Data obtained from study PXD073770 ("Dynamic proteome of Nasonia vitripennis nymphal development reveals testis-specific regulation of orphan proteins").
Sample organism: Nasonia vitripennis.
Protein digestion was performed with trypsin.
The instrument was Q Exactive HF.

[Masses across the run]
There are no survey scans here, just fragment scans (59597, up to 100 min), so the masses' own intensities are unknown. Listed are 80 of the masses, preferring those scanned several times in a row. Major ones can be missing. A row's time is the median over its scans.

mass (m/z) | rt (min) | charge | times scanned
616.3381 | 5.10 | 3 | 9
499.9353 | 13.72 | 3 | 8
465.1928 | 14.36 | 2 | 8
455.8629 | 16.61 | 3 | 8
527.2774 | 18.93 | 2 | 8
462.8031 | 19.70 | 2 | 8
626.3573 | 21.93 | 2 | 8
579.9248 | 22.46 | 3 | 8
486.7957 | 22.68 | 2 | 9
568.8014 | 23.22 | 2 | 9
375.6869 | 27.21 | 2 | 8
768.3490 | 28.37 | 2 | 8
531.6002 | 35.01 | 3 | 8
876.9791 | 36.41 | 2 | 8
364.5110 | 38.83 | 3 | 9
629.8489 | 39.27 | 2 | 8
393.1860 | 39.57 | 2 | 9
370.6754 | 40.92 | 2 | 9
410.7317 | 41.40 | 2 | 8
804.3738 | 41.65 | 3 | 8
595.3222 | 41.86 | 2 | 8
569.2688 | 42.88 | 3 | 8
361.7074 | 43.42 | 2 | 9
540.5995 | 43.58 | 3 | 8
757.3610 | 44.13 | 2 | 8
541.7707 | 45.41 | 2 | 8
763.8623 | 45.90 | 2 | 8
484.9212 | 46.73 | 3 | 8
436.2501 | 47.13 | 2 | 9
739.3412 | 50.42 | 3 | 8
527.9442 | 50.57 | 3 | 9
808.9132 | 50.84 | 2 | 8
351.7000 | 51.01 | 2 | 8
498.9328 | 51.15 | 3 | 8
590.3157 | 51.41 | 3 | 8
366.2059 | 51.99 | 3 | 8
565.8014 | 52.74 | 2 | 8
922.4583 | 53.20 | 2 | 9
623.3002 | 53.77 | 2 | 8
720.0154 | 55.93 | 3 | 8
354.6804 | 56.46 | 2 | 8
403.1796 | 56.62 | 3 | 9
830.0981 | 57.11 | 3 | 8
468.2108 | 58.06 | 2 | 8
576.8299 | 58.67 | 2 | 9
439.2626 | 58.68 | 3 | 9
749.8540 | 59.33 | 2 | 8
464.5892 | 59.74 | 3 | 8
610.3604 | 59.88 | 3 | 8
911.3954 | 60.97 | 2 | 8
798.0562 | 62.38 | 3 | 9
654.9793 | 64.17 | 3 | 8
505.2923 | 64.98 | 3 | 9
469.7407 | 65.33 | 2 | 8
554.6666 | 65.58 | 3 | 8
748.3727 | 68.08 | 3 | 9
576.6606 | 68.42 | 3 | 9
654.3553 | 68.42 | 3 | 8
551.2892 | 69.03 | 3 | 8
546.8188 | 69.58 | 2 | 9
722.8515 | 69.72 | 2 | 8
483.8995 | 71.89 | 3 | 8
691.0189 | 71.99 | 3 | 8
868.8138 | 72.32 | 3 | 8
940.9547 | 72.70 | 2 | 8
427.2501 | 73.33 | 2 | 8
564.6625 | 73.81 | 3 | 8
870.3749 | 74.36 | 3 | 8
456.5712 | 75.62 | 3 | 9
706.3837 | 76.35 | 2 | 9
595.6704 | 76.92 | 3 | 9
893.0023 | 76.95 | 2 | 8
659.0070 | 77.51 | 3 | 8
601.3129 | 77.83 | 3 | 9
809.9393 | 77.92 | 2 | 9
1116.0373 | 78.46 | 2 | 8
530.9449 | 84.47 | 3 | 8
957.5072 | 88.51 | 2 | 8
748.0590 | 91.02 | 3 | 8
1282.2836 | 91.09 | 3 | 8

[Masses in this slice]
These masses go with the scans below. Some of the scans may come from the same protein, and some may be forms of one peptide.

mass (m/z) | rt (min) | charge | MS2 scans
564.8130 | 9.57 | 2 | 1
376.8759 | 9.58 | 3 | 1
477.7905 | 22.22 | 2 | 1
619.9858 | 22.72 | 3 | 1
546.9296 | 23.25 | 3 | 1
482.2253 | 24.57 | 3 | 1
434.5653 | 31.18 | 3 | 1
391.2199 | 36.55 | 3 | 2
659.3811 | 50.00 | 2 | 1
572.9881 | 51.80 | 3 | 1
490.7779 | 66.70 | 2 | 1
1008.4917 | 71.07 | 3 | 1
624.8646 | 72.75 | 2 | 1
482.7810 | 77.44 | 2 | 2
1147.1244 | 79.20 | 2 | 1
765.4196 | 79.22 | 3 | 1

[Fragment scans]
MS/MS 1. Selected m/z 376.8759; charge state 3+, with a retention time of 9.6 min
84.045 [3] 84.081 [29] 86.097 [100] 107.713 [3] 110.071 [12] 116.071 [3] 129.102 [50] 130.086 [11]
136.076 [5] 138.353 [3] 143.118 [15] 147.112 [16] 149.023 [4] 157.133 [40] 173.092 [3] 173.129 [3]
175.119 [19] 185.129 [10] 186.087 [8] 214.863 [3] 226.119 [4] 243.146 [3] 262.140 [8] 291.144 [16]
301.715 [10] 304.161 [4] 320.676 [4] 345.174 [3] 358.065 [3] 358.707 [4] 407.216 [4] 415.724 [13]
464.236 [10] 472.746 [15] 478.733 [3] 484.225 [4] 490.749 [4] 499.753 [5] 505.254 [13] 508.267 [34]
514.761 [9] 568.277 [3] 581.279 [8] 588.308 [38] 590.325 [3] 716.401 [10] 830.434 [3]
Rank 1: LANNKGNIER
How sure: 99%
From: Uncharacterized protein (100123908, A0A7M7QZR4)
Marked peaks:
84.045 [3](imm. E-H2O) 84.081 [29](imm. K-NH3) 86.097 [100](imm. L/I) 107.713 [3](?) 110.071 [12](?) 116.071 [3](?) 129.102 [50](?) 130.086 [11](?)
136.076 [5](?) 138.353 [3](?) 143.118 [15](?) 147.112 [16](?) 149.023 [4](?) 157.133 [40](a2) 173.092 [3](?) 173.129 [3](?)
175.119 [19](y1) 185.129 [10](b2) 186.087 [8](int. AN) 214.863 [3](?) 226.119 [4](?) 243.146 [3](int. NK) 262.140 [8](?) 291.144 [16](?)
301.715 [10](?) 304.161 [4](y2) 320.676 [4](?) 345.174 [3](?) 358.065 [3](?) 358.707 [4](y6++) 407.216 [4](y7-NH3++) 415.724 [13](y7++)
464.236 [10](y8-NH3++) 472.746 [15](y8++) 478.733 [3](?) 484.225 [4](?) 490.749 [4](?) 499.753 [5](y9-NH3++) 505.254 [13](?) 508.267 [34](y9++)
514.761 [9](?) 568.277 [3](?) 581.279 [8](?) 588.308 [38](y5) 590.325 [3](?) 716.401 [10](y6) 830.434 [3](y7)

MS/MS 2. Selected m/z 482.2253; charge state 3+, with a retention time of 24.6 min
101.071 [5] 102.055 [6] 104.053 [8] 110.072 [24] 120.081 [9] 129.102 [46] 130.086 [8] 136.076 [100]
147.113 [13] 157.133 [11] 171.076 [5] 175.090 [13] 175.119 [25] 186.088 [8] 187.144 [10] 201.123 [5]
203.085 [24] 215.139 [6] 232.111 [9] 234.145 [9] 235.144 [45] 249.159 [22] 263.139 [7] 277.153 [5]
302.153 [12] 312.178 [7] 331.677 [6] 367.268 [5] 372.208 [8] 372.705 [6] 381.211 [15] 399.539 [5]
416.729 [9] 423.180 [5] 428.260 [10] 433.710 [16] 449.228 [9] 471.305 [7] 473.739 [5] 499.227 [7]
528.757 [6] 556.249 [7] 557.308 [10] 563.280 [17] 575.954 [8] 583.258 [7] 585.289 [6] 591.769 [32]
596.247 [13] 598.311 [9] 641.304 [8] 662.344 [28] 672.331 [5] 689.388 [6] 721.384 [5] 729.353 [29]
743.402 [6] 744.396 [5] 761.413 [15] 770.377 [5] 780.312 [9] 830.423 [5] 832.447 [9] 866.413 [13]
Rank 1: YVANMHGDEPVGR
How sure: 99%
From: Peptidase M14 domain-containing protein (A0A7M7QXF9)
Marked peaks:
101.071 [5](?) 102.055 [6](imm. E) 104.053 [8](imm. M) 110.072 [24](imm. H) 120.081 [9](?) 129.102 [46](?) 130.086 [8](?) 136.076 [100](imm. Y)
147.113 [13](?) 157.133 [11](?) 171.076 [5](?) 175.090 [13](?) 175.119 [25](y1) 186.088 [8](int. AN) 187.144 [10](?) 201.123 [5](?)
203.085 [24](?) 215.139 [6](?) 232.111 [9](?) 234.145 [9](?) 235.144 [45](a2) 249.159 [22](?) 263.139 [7](b2) 277.153 [5](?)
302.153 [12](?) 312.178 [7](?) 331.677 [6](?) 367.268 [5](?) 372.208 [8](?) 372.705 [6](?) 381.211 [15](?) 399.539 [5](?)
416.729 [9](?) 423.180 [5](?) 428.260 [10](y4) 433.710 [16](y8++) 449.228 [9](?) 471.305 [7](?) 473.739 [5](?) 499.227 [7](y9++)
528.757 [6](?) 556.249 [7](y10++) 557.308 [10](y5) 563.280 [17](?) 575.954 [8](?) 583.258 [7](y11-NH3++) 585.289 [6](?) 591.769 [32](y11++)
596.247 [13](?) 598.311 [9](?) 641.304 [8](y12++) 662.344 [28](?) 672.331 [5](y6) 689.388 [6](?) 721.384 [5](?) 729.353 [29](y7)
743.402 [6](?) 744.396 [5](?) 761.413 [15](?) 770.377 [5](?) 780.312 [9](?) 830.423 [5](?) 832.447 [9](?) 866.413 [13](y8)

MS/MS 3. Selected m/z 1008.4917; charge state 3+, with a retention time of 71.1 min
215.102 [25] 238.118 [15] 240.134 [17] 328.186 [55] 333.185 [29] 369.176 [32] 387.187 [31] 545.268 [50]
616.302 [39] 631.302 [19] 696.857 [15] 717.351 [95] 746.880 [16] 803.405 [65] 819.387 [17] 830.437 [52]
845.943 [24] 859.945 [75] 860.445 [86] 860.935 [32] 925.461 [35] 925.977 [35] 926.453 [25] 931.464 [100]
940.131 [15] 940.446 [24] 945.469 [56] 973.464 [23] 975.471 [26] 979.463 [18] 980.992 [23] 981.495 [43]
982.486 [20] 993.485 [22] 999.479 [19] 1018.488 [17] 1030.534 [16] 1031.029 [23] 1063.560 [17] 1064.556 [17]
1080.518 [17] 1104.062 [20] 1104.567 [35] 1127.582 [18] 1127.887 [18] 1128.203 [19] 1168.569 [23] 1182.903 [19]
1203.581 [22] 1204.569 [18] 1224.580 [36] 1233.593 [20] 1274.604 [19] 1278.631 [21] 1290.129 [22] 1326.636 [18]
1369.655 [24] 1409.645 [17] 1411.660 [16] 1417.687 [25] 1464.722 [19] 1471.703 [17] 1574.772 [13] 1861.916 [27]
Rank 1: STPSANEEFVVPHYTHYEELKELFR selected as M+1
How sure: 90%
From: Peptidase M14 domain-containing protein (A0A7M7QXF9)
Marked peaks:
215.102 [25](?) 238.118 [15](?) 240.134 [17](?) 328.186 [55](?) 333.185 [29](?) 369.176 [32](?) 387.187 [31](?) 545.268 [50](?)
616.302 [39](?) 631.302 [19](?) 696.857 [15](?) 717.351 [95](?) 746.880 [16](?) 803.405 [65](?) 819.387 [17](?) 830.437 [52](?)
845.943 [24](?) 859.945 [75](?) 860.445 [86](?) 860.935 [32](?) 925.461 [35](?) 925.977 [35](?) 926.453 [25](?) 931.464 [100](y14++)
940.131 [15](?) 940.446 [24](?) 945.469 [56](?) 973.464 [23](?) 975.471 [26](?) 979.463 [18](?) 980.992 [23](y15++) 981.495 [43](y15++ 13C)
982.486 [20](?) 993.485 [22](?) 999.479 [19](?) 1018.488 [17](?) 1030.534 [16](y16++) 1031.029 [23](y16++ 13C) 1063.560 [17](y8) 1064.556 [17](y8 13C)
1080.518 [17](?) 1104.062 [20](y17++) 1104.567 [35](y17++ 13C) 1127.582 [18](?) 1127.887 [18](?) 1128.203 [19](?) 1168.569 [23](y18++) 1182.903 [19](?)
1203.581 [22](?) 1204.569 [18](?) 1224.580 [36](y19-NH3++) 1233.593 [20](?) 1274.604 [19](?) 1278.631 [21](?) 1290.129 [22](y20++) 1326.636 [18](?)
1369.655 [24](?) 1409.645 [17](?) 1411.660 [16](?) 1417.687 [25](y23++) 1464.722 [19](y11) 1471.703 [17](?) 1574.772 [13](?) 1861.916 [27](y14)

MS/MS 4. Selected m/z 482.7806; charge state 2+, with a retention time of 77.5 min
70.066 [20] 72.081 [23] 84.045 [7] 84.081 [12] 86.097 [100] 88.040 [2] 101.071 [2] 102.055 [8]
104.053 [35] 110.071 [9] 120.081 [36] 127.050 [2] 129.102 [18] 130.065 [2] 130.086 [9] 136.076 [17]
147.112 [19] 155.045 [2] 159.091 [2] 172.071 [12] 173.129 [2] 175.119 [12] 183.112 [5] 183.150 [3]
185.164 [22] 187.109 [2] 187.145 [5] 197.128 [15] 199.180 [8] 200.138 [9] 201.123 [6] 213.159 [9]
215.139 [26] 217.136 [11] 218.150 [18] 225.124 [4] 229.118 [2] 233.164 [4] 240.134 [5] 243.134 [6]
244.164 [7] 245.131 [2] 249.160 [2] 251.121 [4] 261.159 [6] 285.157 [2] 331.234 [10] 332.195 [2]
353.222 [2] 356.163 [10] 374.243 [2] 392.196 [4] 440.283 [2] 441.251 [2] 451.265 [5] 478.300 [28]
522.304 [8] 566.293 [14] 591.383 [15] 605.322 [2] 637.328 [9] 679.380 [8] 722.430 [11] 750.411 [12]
Rank 1: ELMIFLAK
How sure: 99%
From: Peptidase M14 domain-containing protein (A0A7M7QXF9)
Marked peaks:
70.066 [20](?) 72.081 [23](?) 84.045 [7](imm. E-H2O) 84.081 [12](imm. K-NH3) 86.097 [100](imm. L/I) 88.040 [2](?) 101.071 [2](?) 102.055 [8](a1)
104.053 [35](imm. M) 110.071 [9](?) 120.081 [36](imm. F) 127.050 [2](?) 129.102 [18](y1-H2O) 130.065 [2](?) 130.086 [9](y1-NH3) 136.076 [17](?)
147.112 [19](y1) 155.045 [2](?) 159.091 [2](?) 172.071 [12](?) 173.129 [2](?) 175.119 [12](?) 183.112 [5](?) 183.150 [3](?)
185.164 [22](?) 187.109 [2](?) 187.145 [5](?) 197.128 [15](?) 199.180 [8](?) 200.138 [9](y2-H2O) 201.123 [6](y2-NH3) 213.159 [9](?)
215.139 [26](a2) 217.136 [11](int. LM-CO) 218.150 [18](y2) 225.124 [4](b2-H2O) 229.118 [2](?) 233.164 [4](int. IF-CO) 240.134 [5](?) 243.134 [6](b2)
244.164 [7](?) 245.131 [2](int. LM) 249.160 [2](?) 251.121 [4](?) 261.159 [6](int. IF) 285.157 [2](?) 331.234 [10](y3) 332.195 [2](int. FLA)
353.222 [2](?) 356.163 [10](b3-H2O) 374.243 [2](int. IFL) 392.196 [4](?) 440.283 [2](?) 441.251 [2](?) 451.265 [5](?) 478.300 [28](y4)
522.304 [8](?) 566.293 [14](?) 591.383 [15](y5) 605.322 [2](?) 637.328 [9](?) 679.380 [8](?) 722.430 [11](y6) 750.411 [12](?)
Another precursor seems to contribute: VLLDALYR (2+), giving 175.119 is y1, 213.159 is b2, 451.265 is y3, 522.304 is y4, 637.328 is y5, 750.411 is y6

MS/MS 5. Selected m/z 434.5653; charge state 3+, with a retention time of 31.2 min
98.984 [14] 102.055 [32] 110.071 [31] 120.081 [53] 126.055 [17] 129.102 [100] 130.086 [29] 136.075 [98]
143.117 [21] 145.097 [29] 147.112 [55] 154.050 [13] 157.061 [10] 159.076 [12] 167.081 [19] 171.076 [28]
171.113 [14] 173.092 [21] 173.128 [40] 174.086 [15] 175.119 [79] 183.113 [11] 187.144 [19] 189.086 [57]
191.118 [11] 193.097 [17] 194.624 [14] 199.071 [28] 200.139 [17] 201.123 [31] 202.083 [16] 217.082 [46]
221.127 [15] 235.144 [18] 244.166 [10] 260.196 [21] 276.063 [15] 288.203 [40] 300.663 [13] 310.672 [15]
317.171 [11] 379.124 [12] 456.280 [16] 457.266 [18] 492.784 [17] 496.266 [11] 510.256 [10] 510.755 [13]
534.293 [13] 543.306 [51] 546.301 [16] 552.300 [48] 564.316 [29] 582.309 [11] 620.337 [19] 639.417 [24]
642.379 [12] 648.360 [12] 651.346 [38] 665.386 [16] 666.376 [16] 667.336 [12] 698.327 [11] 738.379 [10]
Rank 1: SETASLLPDGRR
How sure: 99%
From: Angio-associated migratory cell protein (A0A7M7HEF3)
Marked peaks:
98.984 [14](?) 102.055 [32](imm. E) 110.071 [31](?) 120.081 [53](?) 126.055 [17](?) 129.102 [100](?) 130.086 [29](?) 136.075 [98](?)
143.117 [21](?) 145.097 [29](?) 147.112 [55](?) 154.050 [13](?) 157.061 [10](?) 159.076 [12](?) 167.081 [19](?) 171.076 [28](?)
171.113 [14](?) 173.092 [21](?) 173.128 [40](?) 174.086 [15](?) 175.119 [79](y1) 183.113 [11](?) 187.144 [19](?) 189.086 [57](a2)
191.118 [11](?) 193.097 [17](?) 194.624 [14](y3++) 199.071 [28](b2-H2O) 200.139 [17](?) 201.123 [31](?) 202.083 [16](?) 217.082 [46](b2)
221.127 [15](?) 235.144 [18](?) 244.166 [10](?) 260.196 [21](?) 276.063 [15](?) 288.203 [40](?) 300.663 [13](y5++) 310.672 [15](?)
317.171 [11](?) 379.124 [12](?) 456.280 [16](?) 457.266 [18](y8++) 492.784 [17](y9++) 496.266 [11](?) 510.256 [10](?) 510.755 [13](?)
534.293 [13](?) 543.306 [51](y10++) 546.301 [16](?) 552.300 [48](?) 564.316 [29](?) 582.309 [11](y5-H2O) 620.337 [19](?) 639.417 [24](?)
642.379 [12](?) 648.360 [12](?) 651.346 [38](prec++) 665.386 [16](?) 666.376 [16](?) 667.336 [12](?) 698.327 [11](?) 738.379 [10](?)

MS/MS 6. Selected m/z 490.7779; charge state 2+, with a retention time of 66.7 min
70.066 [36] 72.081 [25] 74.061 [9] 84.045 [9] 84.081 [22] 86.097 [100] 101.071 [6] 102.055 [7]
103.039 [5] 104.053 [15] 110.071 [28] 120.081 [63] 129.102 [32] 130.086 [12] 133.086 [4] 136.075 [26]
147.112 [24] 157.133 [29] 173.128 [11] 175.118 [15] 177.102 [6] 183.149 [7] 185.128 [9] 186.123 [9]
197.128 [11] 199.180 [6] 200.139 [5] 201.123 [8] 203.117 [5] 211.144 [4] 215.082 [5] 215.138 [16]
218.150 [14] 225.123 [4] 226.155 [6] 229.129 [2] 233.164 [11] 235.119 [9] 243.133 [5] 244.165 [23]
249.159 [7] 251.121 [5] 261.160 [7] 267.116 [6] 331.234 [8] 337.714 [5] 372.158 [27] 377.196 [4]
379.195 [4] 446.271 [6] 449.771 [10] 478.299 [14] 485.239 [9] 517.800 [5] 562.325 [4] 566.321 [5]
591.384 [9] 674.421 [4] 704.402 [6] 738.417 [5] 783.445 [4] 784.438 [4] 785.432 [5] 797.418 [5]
Relative to scan 4, the neutral mass is about 15.99 Da heavier. The peaks in common include scan 4's b2, y1, y2, y3, y4 and y5. Shifted by that mass: that scan's y6 to 738.417.
Rank 1: ELM(ox)IFLAK
How sure: 99%
From: Peptidase M14 domain-containing protein (A0A7M7QXF9)
Marked peaks:
70.066 [36](?) 72.081 [25](?) 74.061 [9](?) 84.045 [9](imm. E-H2O) 84.081 [22](imm. K-NH3) 86.097 [100](imm. L/I) 101.071 [6](?) 102.055 [7](a1)
103.039 [5](?) 104.053 [15](imm. M) 110.071 [28](?) 120.081 [63](imm. F) 129.102 [32](y1-H2O) 130.086 [12](y1-NH3) 133.086 [4](?) 136.075 [26](?)
147.112 [24](y1) 157.133 [29](int. LA-CO) 173.128 [11](?) 175.118 [15](?) 177.102 [6](?) 183.149 [7](?) 185.128 [9](int. LA) 186.123 [9](?)
197.128 [11](?) 199.180 [6](?) 200.139 [5](y2-H2O) 201.123 [8](y2-NH3) 203.117 [5](?) 211.144 [4](?) 215.082 [5](?) 215.138 [16](a2)
218.150 [14](y2) 225.123 [4](b2-H2O) 226.155 [6](?) 229.129 [2](?) 233.164 [11](int. IF-CO) 235.119 [9](?) 243.133 [5](b2) 244.165 [23](?)
249.159 [7](?) 251.121 [5](?) 261.160 [7](int. IF) 267.116 [6](?) 331.234 [8](y3) 337.714 [5](?) 372.158 [27](b3-H2O) 377.196 [4](?)
379.195 [4](?) 446.271 [6](?) 449.771 [10](?) 478.299 [14](y4) 485.239 [9](b4-H2O) 517.800 [5](?) 562.325 [4](?) 566.321 [5](?)
591.384 [9](y5) 674.421 [4](y6-CH4SO) 704.402 [6](?) 738.417 [5](y6) 783.445 [4](?) 784.438 [4](?) 785.432 [5](?) 797.418 [5](?)

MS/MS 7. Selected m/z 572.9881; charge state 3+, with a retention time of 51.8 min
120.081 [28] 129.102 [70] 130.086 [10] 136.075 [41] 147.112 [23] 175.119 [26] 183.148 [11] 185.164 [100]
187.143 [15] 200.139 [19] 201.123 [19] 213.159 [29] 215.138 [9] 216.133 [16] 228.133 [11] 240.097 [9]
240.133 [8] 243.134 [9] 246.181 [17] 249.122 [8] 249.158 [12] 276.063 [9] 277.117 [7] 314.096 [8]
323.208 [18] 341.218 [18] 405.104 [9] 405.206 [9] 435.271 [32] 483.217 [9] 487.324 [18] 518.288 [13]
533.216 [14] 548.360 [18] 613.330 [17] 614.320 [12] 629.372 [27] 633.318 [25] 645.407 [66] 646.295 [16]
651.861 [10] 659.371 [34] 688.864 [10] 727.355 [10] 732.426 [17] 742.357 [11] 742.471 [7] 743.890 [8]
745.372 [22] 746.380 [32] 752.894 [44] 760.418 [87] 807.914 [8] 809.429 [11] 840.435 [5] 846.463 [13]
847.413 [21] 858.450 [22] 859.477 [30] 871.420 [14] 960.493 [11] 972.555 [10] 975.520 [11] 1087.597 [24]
Rank 1: VLSDSKDLVTGDLQVK
How sure: 90%
From: Uncharacterized protein (100123908, A0A7M7QZR4)
Marked peaks:
120.081 [28](?) 129.102 [70](y1-H2O) 130.086 [10](y1-NH3) 136.075 [41](?) 147.112 [23](y1) 175.119 [26](?) 183.148 [11](?) 185.164 [100](a2)
187.143 [15](?) 200.139 [19](int. QV-CO) 201.123 [19](int. LS) 213.159 [29](b2) 215.138 [9](?) 216.133 [16](int. SK) 228.133 [11](int. QV) 240.097 [9](?)
240.133 [8](?) 243.134 [9](?) 246.181 [17](y2) 249.122 [8](?) 249.158 [12](?) 276.063 [9](?) 277.117 [7](?) 314.096 [8](?)
323.208 [18](?) 341.218 [18](int. LQV) 405.104 [9](?) 405.206 [9](?) 435.271 [32](?) 483.217 [9](?) 487.324 [18](y4) 518.288 [13](?)
533.216 [14](?) 548.360 [18](?) 613.330 [17](?) 614.320 [12](?) 629.372 [27](?) 633.318 [25](?) 645.407 [66](?) 646.295 [16](?)
651.861 [10](y12++) 659.371 [34](y6) 688.864 [10](?) 727.355 [10](b7-H2O) 732.426 [17](?) 742.357 [11](?) 742.471 [7](?) 743.890 [8](y14-H2O++)
745.372 [22](b7) 746.380 [32](?) 752.894 [44](y14++) 760.418 [87](y7) 807.914 [8](?) 809.429 [11](y15++) 840.435 [5](b8-H2O) 846.463 [13](?)
847.413 [21](?) 858.450 [22](b8) 859.477 [30](y8) 871.420 [14](?) 960.493 [11](?) 972.555 [10](?) 975.520 [11](?) 1087.597 [24](y10)
Another precursor seems to contribute: QQIEEKLDVDLTER (3+), giving 175.119 is y1, 405.206 is y3, 518.288 is y4, 633.318 is y5, 847.413 is y7, 960.493 is y8

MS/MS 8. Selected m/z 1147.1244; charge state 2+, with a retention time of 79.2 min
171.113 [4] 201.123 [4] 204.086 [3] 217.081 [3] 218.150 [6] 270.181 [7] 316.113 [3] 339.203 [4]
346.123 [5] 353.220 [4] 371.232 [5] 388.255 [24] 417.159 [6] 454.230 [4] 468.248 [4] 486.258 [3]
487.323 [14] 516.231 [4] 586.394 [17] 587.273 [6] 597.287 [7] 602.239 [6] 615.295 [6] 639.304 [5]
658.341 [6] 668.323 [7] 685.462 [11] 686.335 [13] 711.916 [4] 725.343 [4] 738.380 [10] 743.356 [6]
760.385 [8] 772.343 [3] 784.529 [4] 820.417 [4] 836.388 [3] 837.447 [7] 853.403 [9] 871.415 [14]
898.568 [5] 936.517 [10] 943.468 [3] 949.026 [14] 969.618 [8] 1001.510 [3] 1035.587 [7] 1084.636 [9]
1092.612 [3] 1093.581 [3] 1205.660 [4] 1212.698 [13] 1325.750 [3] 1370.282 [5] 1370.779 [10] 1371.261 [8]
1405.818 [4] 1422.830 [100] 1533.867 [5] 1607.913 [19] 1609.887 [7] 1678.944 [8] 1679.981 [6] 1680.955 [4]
Rank 1: GLVTDEAGQPIQDANVVVVGIAK
How sure: 99%
From: Peptidase M14 domain-containing protein (A0A7M7QXF9)
Marked peaks:
171.113 [4](b2) 201.123 [4](y2-NH3) 204.086 [3](?) 217.081 [3](int. TD) 218.150 [6](y2) 270.181 [7](b3) 316.113 [3](int. DEA) 339.203 [4](int. QPI)
346.123 [5](int. TDE) 353.220 [4](b4-H2O) 371.232 [5](b4) 388.255 [24](y4) 417.159 [6](int. TDEA) 454.230 [4](int. PIQD) 468.248 [4](b5-H2O) 486.258 [3](b5)
487.323 [14](y5) 516.231 [4](?) 586.394 [17](y6) 587.273 [6](?) 597.287 [7](b6-H2O) 602.239 [6](?) 615.295 [6](b6) 639.304 [5](?)
658.341 [6](a7) 668.323 [7](b7-H2O) 685.462 [11](y7) 686.335 [13](b7) 711.916 [4](y14++) 725.343 [4](b8-H2O) 738.380 [10](?) 743.356 [6](b8)
760.385 [8](?) 772.343 [3](?) 784.529 [4](y8) 820.417 [4](?) 836.388 [3](?) 837.447 [7](?) 853.403 [9](b9-H2O) 871.415 [14](b9)
898.568 [5](y9) 936.517 [10](?) 943.468 [3](?) 949.026 [14](?) 969.618 [8](?) 1001.510 [3](?) 1035.587 [7](?) 1084.636 [9](y11)
1092.612 [3](?) 1093.581 [3](?) 1205.660 [4](?) 1212.698 [13](y12) 1325.750 [3](?) 1370.282 [5](?) 1370.779 [10](?) 1371.261 [8](?)
1405.818 [4](?) 1422.830 [100](y14) 1533.867 [5](y15-NH3) 1607.913 [19](y16) 1609.887 [7](?) 1678.944 [8](y17) 1679.981 [6](?) 1680.955 [4](?)

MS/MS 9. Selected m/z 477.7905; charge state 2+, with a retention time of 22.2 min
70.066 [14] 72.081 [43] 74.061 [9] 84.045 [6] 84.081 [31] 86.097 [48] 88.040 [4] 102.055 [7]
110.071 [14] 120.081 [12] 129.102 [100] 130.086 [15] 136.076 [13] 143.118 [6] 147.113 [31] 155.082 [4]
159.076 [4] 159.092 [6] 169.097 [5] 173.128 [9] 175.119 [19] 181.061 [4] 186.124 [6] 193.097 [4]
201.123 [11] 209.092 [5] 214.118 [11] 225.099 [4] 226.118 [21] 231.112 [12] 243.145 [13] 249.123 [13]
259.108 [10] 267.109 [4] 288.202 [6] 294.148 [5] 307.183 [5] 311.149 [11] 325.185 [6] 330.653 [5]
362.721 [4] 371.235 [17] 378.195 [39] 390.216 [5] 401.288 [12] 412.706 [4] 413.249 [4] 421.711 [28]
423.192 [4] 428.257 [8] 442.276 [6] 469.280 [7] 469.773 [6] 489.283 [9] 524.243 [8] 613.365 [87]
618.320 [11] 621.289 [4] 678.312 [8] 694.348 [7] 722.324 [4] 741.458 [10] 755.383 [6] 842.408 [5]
Rank 1: VNKPDIIR
How sure: 98%
From: Uncharacterized protein (100123908, A0A7M7QZR4)
Marked peaks:
70.066 [14](imm. P) 72.081 [43](imm. V) 74.061 [9](?) 84.045 [6](?) 84.081 [31](imm. K-NH3) 86.097 [48](imm. L/I) 88.040 [4](imm. D) 102.055 [7](?)
110.071 [14](?) 120.081 [12](?) 129.102 [100](?) 130.086 [15](?) 136.076 [13](?) 143.118 [6](?) 147.113 [31](?) 155.082 [4](?)
159.076 [4](?) 159.092 [6](?) 169.097 [5](?) 173.128 [9](?) 175.119 [19](y1) 181.061 [4](?) 186.124 [6](a2) 193.097 [4](?)
201.123 [11](?) 209.092 [5](?) 214.118 [11](b2) 225.099 [4](?) 226.118 [21](?) 231.112 [12](?) 243.145 [13](?) 249.123 [13](?)
259.108 [10](?) 267.109 [4](?) 288.202 [6](y2) 294.148 [5](?) 307.183 [5](y5++) 311.149 [11](?) 325.185 [6](b3-NH3) 330.653 [5](?)
362.721 [4](y6-NH3++) 371.235 [17](y6++) 378.195 [39](?) 390.216 [5](?) 401.288 [12](y3) 412.706 [4](?) 413.249 [4](?) 421.711 [28](?)
423.192 [4](?) 428.257 [8](y7++) 442.276 [6](?) 469.280 [7](prec-NH3++) 469.773 [6](?) 489.283 [9](?) 524.243 [8](?) 613.365 [87](y5)
618.320 [11](?) 621.289 [4](?) 678.312 [8](?) 694.348 [7](?) 722.324 [4](?) 741.458 [10](y6) 755.383 [6](?) 842.408 [5](?)
Another precursor seems to contribute: LSHEVGWK (2+), giving 147.113 is y1, 201.123 is b2, 390.216 is y3, 489.283 is y4, 618.320 is y5, 755.383 is y6

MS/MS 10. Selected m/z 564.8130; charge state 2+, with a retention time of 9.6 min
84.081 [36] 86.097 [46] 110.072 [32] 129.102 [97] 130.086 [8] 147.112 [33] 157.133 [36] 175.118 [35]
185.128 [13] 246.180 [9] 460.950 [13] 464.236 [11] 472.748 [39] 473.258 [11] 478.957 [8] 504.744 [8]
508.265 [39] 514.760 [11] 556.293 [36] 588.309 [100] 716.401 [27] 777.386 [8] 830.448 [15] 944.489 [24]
Same neutral mass as scan 1, at another charge and at about the same time. The peaks in common include scan 1's b2, y1, y5, y6, y7, y8++ and y9++.
Rank 1: LANNKGNIER
How sure: 90%
From: Uncharacterized protein (100123908, A0A7M7QZR4)
Marked peaks:
84.081 [36](imm. K-NH3) 86.097 [46](imm. L/I) 110.072 [32](?) 129.102 [97](?) 130.086 [8](?) 147.112 [33](?) 157.133 [36](a2) 175.118 [35](y1)
185.128 [13](b2) 246.180 [9](?) 460.950 [13](?) 464.236 [11](y8-NH3++) 472.748 [39](y8++) 473.258 [11](?) 478.957 [8](?) 504.744 [8](?)
508.265 [39](y9++) 514.760 [11](?) 556.293 [36](prec-NH3++) 588.309 [100](y5) 716.401 [27](y6) 777.386 [8](?) 830.448 [15](y7) 944.489 [24](y8)

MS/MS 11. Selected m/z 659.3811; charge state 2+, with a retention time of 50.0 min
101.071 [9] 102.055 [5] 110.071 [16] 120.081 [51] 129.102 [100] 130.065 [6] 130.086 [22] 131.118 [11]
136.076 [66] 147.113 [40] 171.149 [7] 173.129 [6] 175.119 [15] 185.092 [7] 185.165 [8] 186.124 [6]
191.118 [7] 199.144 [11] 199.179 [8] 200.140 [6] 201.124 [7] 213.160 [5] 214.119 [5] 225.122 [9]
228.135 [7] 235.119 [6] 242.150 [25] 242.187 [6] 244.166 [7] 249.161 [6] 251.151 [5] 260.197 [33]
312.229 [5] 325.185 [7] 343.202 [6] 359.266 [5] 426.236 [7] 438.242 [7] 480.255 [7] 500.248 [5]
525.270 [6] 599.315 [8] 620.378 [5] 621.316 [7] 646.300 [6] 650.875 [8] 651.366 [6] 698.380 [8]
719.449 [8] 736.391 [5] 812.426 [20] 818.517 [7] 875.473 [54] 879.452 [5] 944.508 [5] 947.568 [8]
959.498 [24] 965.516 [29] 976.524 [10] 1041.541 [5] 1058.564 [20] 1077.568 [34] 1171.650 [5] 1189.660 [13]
Rank 1: KGNAEVVNFVLK
How sure: 99%
From: Peptidase M14 domain-containing protein (A0A7M7QXF9)
Marked peaks:
101.071 [9](?) 102.055 [5](imm. E) 110.071 [16](?) 120.081 [51](imm. F) 129.102 [100](y1-H2O) 130.065 [6](?) 130.086 [22](y1-NH3) 131.118 [11](?)
136.076 [66](?) 147.113 [40](y1) 171.149 [7](?) 173.129 [6](?) 175.119 [15](?) 185.092 [7](?) 185.165 [8](?) 186.124 [6](b2)
191.118 [7](?) 199.144 [11](?) 199.179 [8](?) 200.140 [6](?) 201.124 [7](?) 213.160 [5](?) 214.119 [5](?) 225.122 [9](?)
228.135 [7](?) 235.119 [6](?) 242.150 [25](?) 242.187 [6](y2-H2O) 244.166 [7](?) 249.161 [6](?) 251.151 [5](?) 260.197 [33](y2)
312.229 [5](?) 325.185 [7](?) 343.202 [6](?) 359.266 [5](y3) 426.236 [7](?) 438.242 [7](?) 480.255 [7](b9++) 500.248 [5](b5)
525.270 [6](?) 599.315 [8](b6) 620.378 [5](y5) 621.316 [7](?) 646.300 [6](?) 650.875 [8](prec-NH3++) 651.366 [6](?) 698.380 [8](b7)
719.449 [8](y6) 736.391 [5](?) 812.426 [20](b8) 818.517 [7](y7) 875.473 [54](?) 879.452 [5](?) 944.508 [5](?) 947.568 [8](y8)
959.498 [24](b9) 965.516 [29](?) 976.524 [10](?) 1041.541 [5](b10-NH3) 1058.564 [20](b10) 1077.568 [34](?) 1171.650 [5](b11) 1189.660 [13](y11)

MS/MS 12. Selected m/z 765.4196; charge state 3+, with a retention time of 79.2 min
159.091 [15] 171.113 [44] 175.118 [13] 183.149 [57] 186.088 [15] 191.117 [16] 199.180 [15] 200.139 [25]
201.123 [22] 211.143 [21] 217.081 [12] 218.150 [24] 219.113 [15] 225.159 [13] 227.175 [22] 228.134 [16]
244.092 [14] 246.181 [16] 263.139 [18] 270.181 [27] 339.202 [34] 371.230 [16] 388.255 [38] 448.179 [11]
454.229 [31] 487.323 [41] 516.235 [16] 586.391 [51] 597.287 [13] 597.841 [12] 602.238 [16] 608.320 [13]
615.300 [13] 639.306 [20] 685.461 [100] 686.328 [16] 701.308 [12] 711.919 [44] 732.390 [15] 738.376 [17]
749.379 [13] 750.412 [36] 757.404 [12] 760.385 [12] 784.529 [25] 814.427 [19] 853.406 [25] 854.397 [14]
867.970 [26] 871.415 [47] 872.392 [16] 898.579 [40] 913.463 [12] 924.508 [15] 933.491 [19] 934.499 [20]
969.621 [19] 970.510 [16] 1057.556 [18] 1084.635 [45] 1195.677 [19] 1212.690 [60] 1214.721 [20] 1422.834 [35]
Rank 1: GLVTDEAGQPIQDANVVVVGIAK selected as M+1
How sure: 99%
From: Peptidase M14 domain-containing protein (A0A7M7QXF9)
Marked peaks:
159.091 [15](?) 171.113 [44](b2) 175.118 [13](?) 183.149 [57](int. PI-CO) 186.088 [15](int. GQ) 191.117 [16](?) 199.180 [15](?) 200.139 [25](y2-H2O)
201.123 [22](y2-NH3) 211.143 [21](int. PI) 217.081 [12](int. TD) 218.150 [24](y2) 219.113 [15](?) 225.159 [13](?) 227.175 [22](?) 228.134 [16](?)
244.092 [14](int. QD) 246.181 [16](?) 263.139 [18](?) 270.181 [27](b3) 339.202 [34](int. QPI) 371.230 [16](b4) 388.255 [38](y4) 448.179 [11](?)
454.229 [31](int. PIQD) 487.323 [41](y5) 516.235 [16](?) 586.391 [51](y6) 597.287 [13](b6-H2O) 597.841 [12](y12-H2O++) 602.238 [16](?) 608.320 [13](?)
615.300 [13](b6) 639.306 [20](int. PIQDAN) 685.461 [100](y7) 686.328 [16](?) 701.308 [12](?) 711.919 [44](y14++) 732.390 [15](?) 738.376 [17](?)
749.379 [13](?) 750.412 [36](?) 757.404 [12](?) 760.385 [12](?) 784.529 [25](y8) 814.427 [19](?) 853.406 [25](b9-H2O) 854.397 [14](?)
867.970 [26](?) 871.415 [47](b9) 872.392 [16](?) 898.579 [40](y9) 913.463 [12](?) 924.508 [15](?) 933.491 [19](?) 934.499 [20](?)
969.621 [19](?) 970.510 [16](?) 1057.556 [18](?) 1084.635 [45](y11) 1195.677 [19](y12-NH3) 1212.690 [60](y12) 1214.721 [20](?) 1422.834 [35](y14)

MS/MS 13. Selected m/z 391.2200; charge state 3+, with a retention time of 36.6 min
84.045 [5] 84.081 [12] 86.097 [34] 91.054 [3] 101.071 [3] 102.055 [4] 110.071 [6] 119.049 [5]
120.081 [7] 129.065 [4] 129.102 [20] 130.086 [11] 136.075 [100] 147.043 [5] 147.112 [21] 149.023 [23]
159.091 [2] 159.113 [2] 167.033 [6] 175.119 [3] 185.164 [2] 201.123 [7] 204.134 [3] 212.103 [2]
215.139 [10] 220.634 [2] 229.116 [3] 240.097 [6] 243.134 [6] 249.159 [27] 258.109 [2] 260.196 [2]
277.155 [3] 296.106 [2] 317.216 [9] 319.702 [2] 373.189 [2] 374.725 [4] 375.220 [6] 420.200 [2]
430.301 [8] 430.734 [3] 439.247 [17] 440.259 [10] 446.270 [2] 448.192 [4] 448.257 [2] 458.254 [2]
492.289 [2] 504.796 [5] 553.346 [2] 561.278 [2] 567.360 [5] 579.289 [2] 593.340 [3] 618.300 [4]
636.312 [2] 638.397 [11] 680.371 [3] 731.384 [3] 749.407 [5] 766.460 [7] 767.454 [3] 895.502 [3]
Rank 1: YLEQAHIGIK
How sure: 99%
From: Peptidase M14 domain-containing protein (A0A7M7QXF9)
Marked peaks:
84.045 [5](imm. E-H2O) 84.081 [12](imm. K-NH3) 86.097 [34](imm. L/I) 91.054 [3](?) 101.071 [3](imm. Q) 102.055 [4](imm. E) 110.071 [6](imm. H) 119.049 [5](?)
120.081 [7](?) 129.065 [4](?) 129.102 [20](y1-H2O) 130.086 [11](y1-NH3) 136.075 [100](imm. Y) 147.043 [5](?) 147.112 [21](y1) 149.023 [23](?)
159.091 [2](?) 159.113 [2](y3++) 167.033 [6](?) 175.119 [3](?) 185.164 [2](?) 201.123 [7](?) 204.134 [3](?) 212.103 [2](?)
215.139 [10](int. LE-CO) 220.634 [2](?) 229.116 [3](?) 240.097 [6](int. EQ-H2O) 243.134 [6](int. LE) 249.159 [27](a2) 258.109 [2](int. EQ) 260.196 [2](y2)
277.155 [3](b2) 296.106 [2](?) 317.216 [9](y3) 319.702 [2](y6++) 373.189 [2](?) 374.725 [4](?) 375.220 [6](y7-NH3++) 420.200 [2](?)
430.301 [8](y4) 430.734 [3](?) 439.247 [17](y8-H2O++) 440.259 [10](?) 446.270 [2](?) 448.192 [4](?) 448.257 [2](y8++) 458.254 [2](?)
492.289 [2](?) 504.796 [5](y9++) 553.346 [2](?) 561.278 [2](?) 567.360 [5](y5) 579.289 [2](?) 593.340 [3](?) 618.300 [4](?)
636.312 [2](?) 638.397 [11](y6) 680.371 [3](?) 731.384 [3](?) 749.407 [5](?) 766.460 [7](y7) 767.454 [3](?) 895.502 [3](y8)

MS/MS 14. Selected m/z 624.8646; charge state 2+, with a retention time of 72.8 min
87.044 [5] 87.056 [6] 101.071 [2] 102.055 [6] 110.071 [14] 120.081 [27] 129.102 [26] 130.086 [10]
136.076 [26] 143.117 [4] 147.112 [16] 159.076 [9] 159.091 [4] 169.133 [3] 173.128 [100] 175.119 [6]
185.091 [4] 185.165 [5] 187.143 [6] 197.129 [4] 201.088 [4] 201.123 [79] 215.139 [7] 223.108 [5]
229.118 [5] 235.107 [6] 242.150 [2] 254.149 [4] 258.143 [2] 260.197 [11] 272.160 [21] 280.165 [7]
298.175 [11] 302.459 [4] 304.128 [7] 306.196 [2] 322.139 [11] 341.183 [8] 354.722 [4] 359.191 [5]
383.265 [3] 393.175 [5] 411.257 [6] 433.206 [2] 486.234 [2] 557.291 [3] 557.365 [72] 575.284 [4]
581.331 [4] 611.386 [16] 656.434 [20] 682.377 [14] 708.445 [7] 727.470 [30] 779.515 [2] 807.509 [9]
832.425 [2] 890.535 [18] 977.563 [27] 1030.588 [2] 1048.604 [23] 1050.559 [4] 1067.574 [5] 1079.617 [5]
Rank 1: SLASYAVPSILK
How sure: 99%
From: Uncharacterized protein (100123908, A0A7M7QZR4)
Marked peaks:
87.044 [5](?) 87.056 [6](?) 101.071 [2](?) 102.055 [6](?) 110.071 [14](?) 120.081 [27](?) 129.102 [26](y1-H2O) 130.086 [10](y1-NH3)
136.076 [26](imm. Y) 143.117 [4](?) 147.112 [16](y1) 159.076 [9](int. AS) 159.091 [4](?) 169.133 [3](int. VP-CO) 173.128 [100](a2) 175.119 [6](?)
185.091 [4](int. PS) 185.165 [5](?) 187.143 [6](?) 197.129 [4](int. VP) 201.088 [4](?) 201.123 [79](b2) 215.139 [7](?) 223.108 [5](?)
229.118 [5](?) 235.107 [6](int. YA) 242.150 [2](?) 254.149 [4](b3-H2O) 258.143 [2](?) 260.197 [11](y2) 272.160 [21](b3) 280.165 [7](int. PSI-H2O)
298.175 [11](int. PSI) 302.459 [4](?) 304.128 [7](int. ASY-H2O) 306.196 [2](?) 322.139 [11](int. ASY) 341.183 [8](b4-H2O) 354.722 [4](?) 359.191 [5](b4)
383.265 [3](?) 393.175 [5](int. ASYA) 411.257 [6](int. PSIL) 433.206 [2](?) 486.234 [2](?) 557.291 [3](?) 557.365 [72](y5) 575.284 [4](b6-H2O)
581.331 [4](?) 611.386 [16](?) 656.434 [20](y6) 682.377 [14](?) 708.445 [7](?) 727.470 [30](y7) 779.515 [2](?) 807.509 [9](?)
832.425 [2](?) 890.535 [18](y8) 977.563 [27](y9) 1030.588 [2](y10-H2O) 1048.604 [23](y10) 1050.559 [4](?) 1067.574 [5](?) 1079.617 [5](?)
Another precursor seems to contribute: ILRLDPVTGNITSAYLK (3+), giving 581.331 is y5, 611.386 is b5, 682.377 is y6, 807.509 is b7, 1067.574 is y10, 1079.617 is b10

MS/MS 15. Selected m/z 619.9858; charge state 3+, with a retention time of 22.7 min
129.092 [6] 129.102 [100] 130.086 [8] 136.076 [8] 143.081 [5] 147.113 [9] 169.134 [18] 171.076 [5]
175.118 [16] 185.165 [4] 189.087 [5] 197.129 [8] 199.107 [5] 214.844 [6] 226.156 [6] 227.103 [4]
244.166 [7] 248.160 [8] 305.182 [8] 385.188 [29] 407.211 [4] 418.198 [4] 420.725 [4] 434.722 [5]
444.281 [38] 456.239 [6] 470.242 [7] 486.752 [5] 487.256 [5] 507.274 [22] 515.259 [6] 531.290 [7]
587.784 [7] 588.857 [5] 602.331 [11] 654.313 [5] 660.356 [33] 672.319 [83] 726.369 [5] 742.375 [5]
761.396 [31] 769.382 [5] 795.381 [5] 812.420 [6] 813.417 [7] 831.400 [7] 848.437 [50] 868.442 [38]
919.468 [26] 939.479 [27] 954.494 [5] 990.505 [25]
Rank 1: KPETSEPVAASTSEPVTK
How sure: 99%
From: Uncharacterized protein (100123908, A0A7M7QZR4)
Marked peaks:
129.092 [6](?) 129.102 [100](y1-H2O) 130.086 [8](y1-NH3) 136.076 [8](?) 143.081 [5](int. AA) 147.113 [9](y1) 169.134 [18](int. PV-CO) 171.076 [5](int. TS-H2O)
175.118 [16](?) 185.165 [4](?) 189.087 [5](int. TS) 197.129 [8](int. PV) 199.107 [5](int. PE-CO) 214.844 [6](?) 226.156 [6](b2) 227.103 [4](int. PE)
244.166 [7](?) 248.160 [8](y2) 305.182 [8](?) 385.188 [29](b7++) 407.211 [4](?) 418.198 [4](?) 420.725 [4](?) 434.722 [5](b8++)
444.281 [38](y4) 456.239 [6](b4) 470.242 [7](b9++) 486.752 [5](y10-H2O++) 487.256 [5](y10-H2O++ 13C) 507.274 [22](?) 515.259 [6](?) 531.290 [7](?)
587.784 [7](?) 588.857 [5](?) 602.331 [11](?) 654.313 [5](b6-H2O) 660.356 [33](y6) 672.319 [83](b6) 726.369 [5](?) 742.375 [5](?)
761.396 [31](y7) 769.382 [5](b7) 795.381 [5](?) 812.420 [6](?) 813.417 [7](?) 831.400 [7](y8-NH3) 848.437 [50](y8) 868.442 [38](b8)
919.468 [26](y9) 939.479 [27](b9) 954.494 [5](?) 990.505 [25](y10)

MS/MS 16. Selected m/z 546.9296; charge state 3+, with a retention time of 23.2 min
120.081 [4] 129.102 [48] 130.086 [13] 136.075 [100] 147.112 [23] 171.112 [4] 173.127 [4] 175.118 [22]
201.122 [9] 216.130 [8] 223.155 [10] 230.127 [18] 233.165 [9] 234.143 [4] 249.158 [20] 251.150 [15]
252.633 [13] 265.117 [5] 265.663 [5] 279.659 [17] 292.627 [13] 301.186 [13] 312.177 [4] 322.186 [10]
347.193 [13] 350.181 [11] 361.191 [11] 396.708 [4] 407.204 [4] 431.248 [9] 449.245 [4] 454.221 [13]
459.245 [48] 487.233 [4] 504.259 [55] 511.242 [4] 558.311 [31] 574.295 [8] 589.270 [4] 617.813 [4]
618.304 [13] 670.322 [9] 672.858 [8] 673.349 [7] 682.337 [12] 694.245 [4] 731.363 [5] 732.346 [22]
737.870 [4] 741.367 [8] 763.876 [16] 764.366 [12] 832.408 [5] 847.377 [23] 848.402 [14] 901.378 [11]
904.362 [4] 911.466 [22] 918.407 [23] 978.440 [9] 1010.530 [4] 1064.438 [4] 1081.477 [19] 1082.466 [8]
Rank 1: HLAHVYADNNPTMR
How sure: 99%
From: Peptidase M14 domain-containing protein (A0A7M7QXF9)
Marked peaks:
120.081 [4](?) 129.102 [48](?) 130.086 [13](?) 136.075 [100](imm. Y) 147.112 [23](?) 171.112 [4](?) 173.127 [4](?) 175.118 [22](y1)
201.122 [9](?) 216.130 [8](?) 223.155 [10](a2) 230.127 [18](b4++) 233.165 [9](?) 234.143 [4](?) 249.158 [20](?) 251.150 [15](b2)
252.633 [13](y4++) 265.117 [5](?) 265.663 [5](?) 279.659 [17](b5++) 292.627 [13](?) 301.186 [13](?) 312.177 [4](?) 322.186 [10](b3)
347.193 [13](?) 350.181 [11](?) 361.191 [11](b6++) 396.708 [4](b7++) 407.204 [4](y3) 431.248 [9](a4) 449.245 [4](?) 454.221 [13](b8++)
459.245 [48](b4) 487.233 [4](y4-NH3) 504.259 [55](y4) 511.242 [4](b9++) 558.311 [31](b5) 574.295 [8](?) 589.270 [4](?) 617.813 [4](?)
618.304 [13](y5) 670.322 [9](?) 672.858 [8](?) 673.349 [7](?) 682.337 [12](?) 694.245 [4](?) 731.363 [5](?) 732.346 [22](y6)
737.870 [4](?) 741.367 [8](?) 763.876 [16](?) 764.366 [12](?) 832.408 [5](?) 847.377 [23](y7) 848.402 [14](?) 901.378 [11](y8-NH3)
904.362 [4](?) 911.466 [22](?) 918.407 [23](y8) 978.440 [9](?) 1010.530 [4](?) 1064.438 [4](y9-NH3) 1081.477 [19](y9) 1082.466 [8](?)

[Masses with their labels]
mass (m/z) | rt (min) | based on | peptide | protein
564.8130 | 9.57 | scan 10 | LANNKGNIER | Uncharacterized protein (A0A7M7QZR4)
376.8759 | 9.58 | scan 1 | LANNKGNIER | Uncharacterized protein (A0A7M7QZR4)
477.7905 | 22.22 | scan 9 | VNKPDIIR | Uncharacterized protein (A0A7M7QZR4)
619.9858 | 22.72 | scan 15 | KPETSEPVAASTSEPVTK | Uncharacterized protein (A0A7M7QZR4)
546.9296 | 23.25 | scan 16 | HLAHVYADNNPTMR | Peptidase M14 domain-containing protein (A0A7M7QXF9)
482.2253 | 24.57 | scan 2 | YVANMHGDEPVGR | Peptidase M14 domain-containing protein (A0A7M7QXF9)
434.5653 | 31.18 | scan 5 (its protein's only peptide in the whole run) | SETASLLPDGRR | Angio-associated migratory cell protein (A0A7M7HEF3) (rests on one peptide)
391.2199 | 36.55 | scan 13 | YLEQAHIGIK | Peptidase M14 domain-containing protein (A0A7M7QXF9)
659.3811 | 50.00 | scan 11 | KGNAEVVNFVLK | Peptidase M14 domain-containing protein (A0A7M7QXF9)
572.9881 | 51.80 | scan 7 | VLSDSKDLVTGDLQVK | Uncharacterized protein (A0A7M7QZR4)
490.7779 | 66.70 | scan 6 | ELM(ox)IFLAK | Peptidase M14 domain-containing protein (A0A7M7QXF9)
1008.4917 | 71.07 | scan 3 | STPSANEEFVVPHYTHYEELKELFR selected as M+1 | Peptidase M14 domain-containing protein (A0A7M7QXF9)
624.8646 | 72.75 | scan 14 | SLASYAVPSILK | Uncharacterized protein (A0A7M7QZR4)
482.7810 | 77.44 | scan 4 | ELMIFLAK | Peptidase M14 domain-containing protein (A0A7M7QXF9)
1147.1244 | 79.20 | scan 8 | GLVTDEAGQPIQDANVVVVGIAK | Peptidase M14 domain-containing protein (A0A7M7QXF9)
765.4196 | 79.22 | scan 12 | GLVTDEAGQPIQDANVVVVGIAK selected as M+1 | Peptidase M14 domain-containing protein (A0A7M7QXF9)

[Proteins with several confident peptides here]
- Scans 1, 7, 9, 10, 14 and 15: 5 peptides of Uncharacterized protein (100123908, A0A7M7QZR4). These scans cover residues 186-195, 441-456, 568-579, 592-599 and 615-632 of its 642 residues.
- Scans 2, 3, 4, 6, 8, 11, 12, 13 and 16: 7 peptides of Peptidase M14 domain-containing protein (A0A7M7QXF9). These scans cover residues 22-46, 91-111, 247-260, 329-361 and 401-412 of its 1668 residues.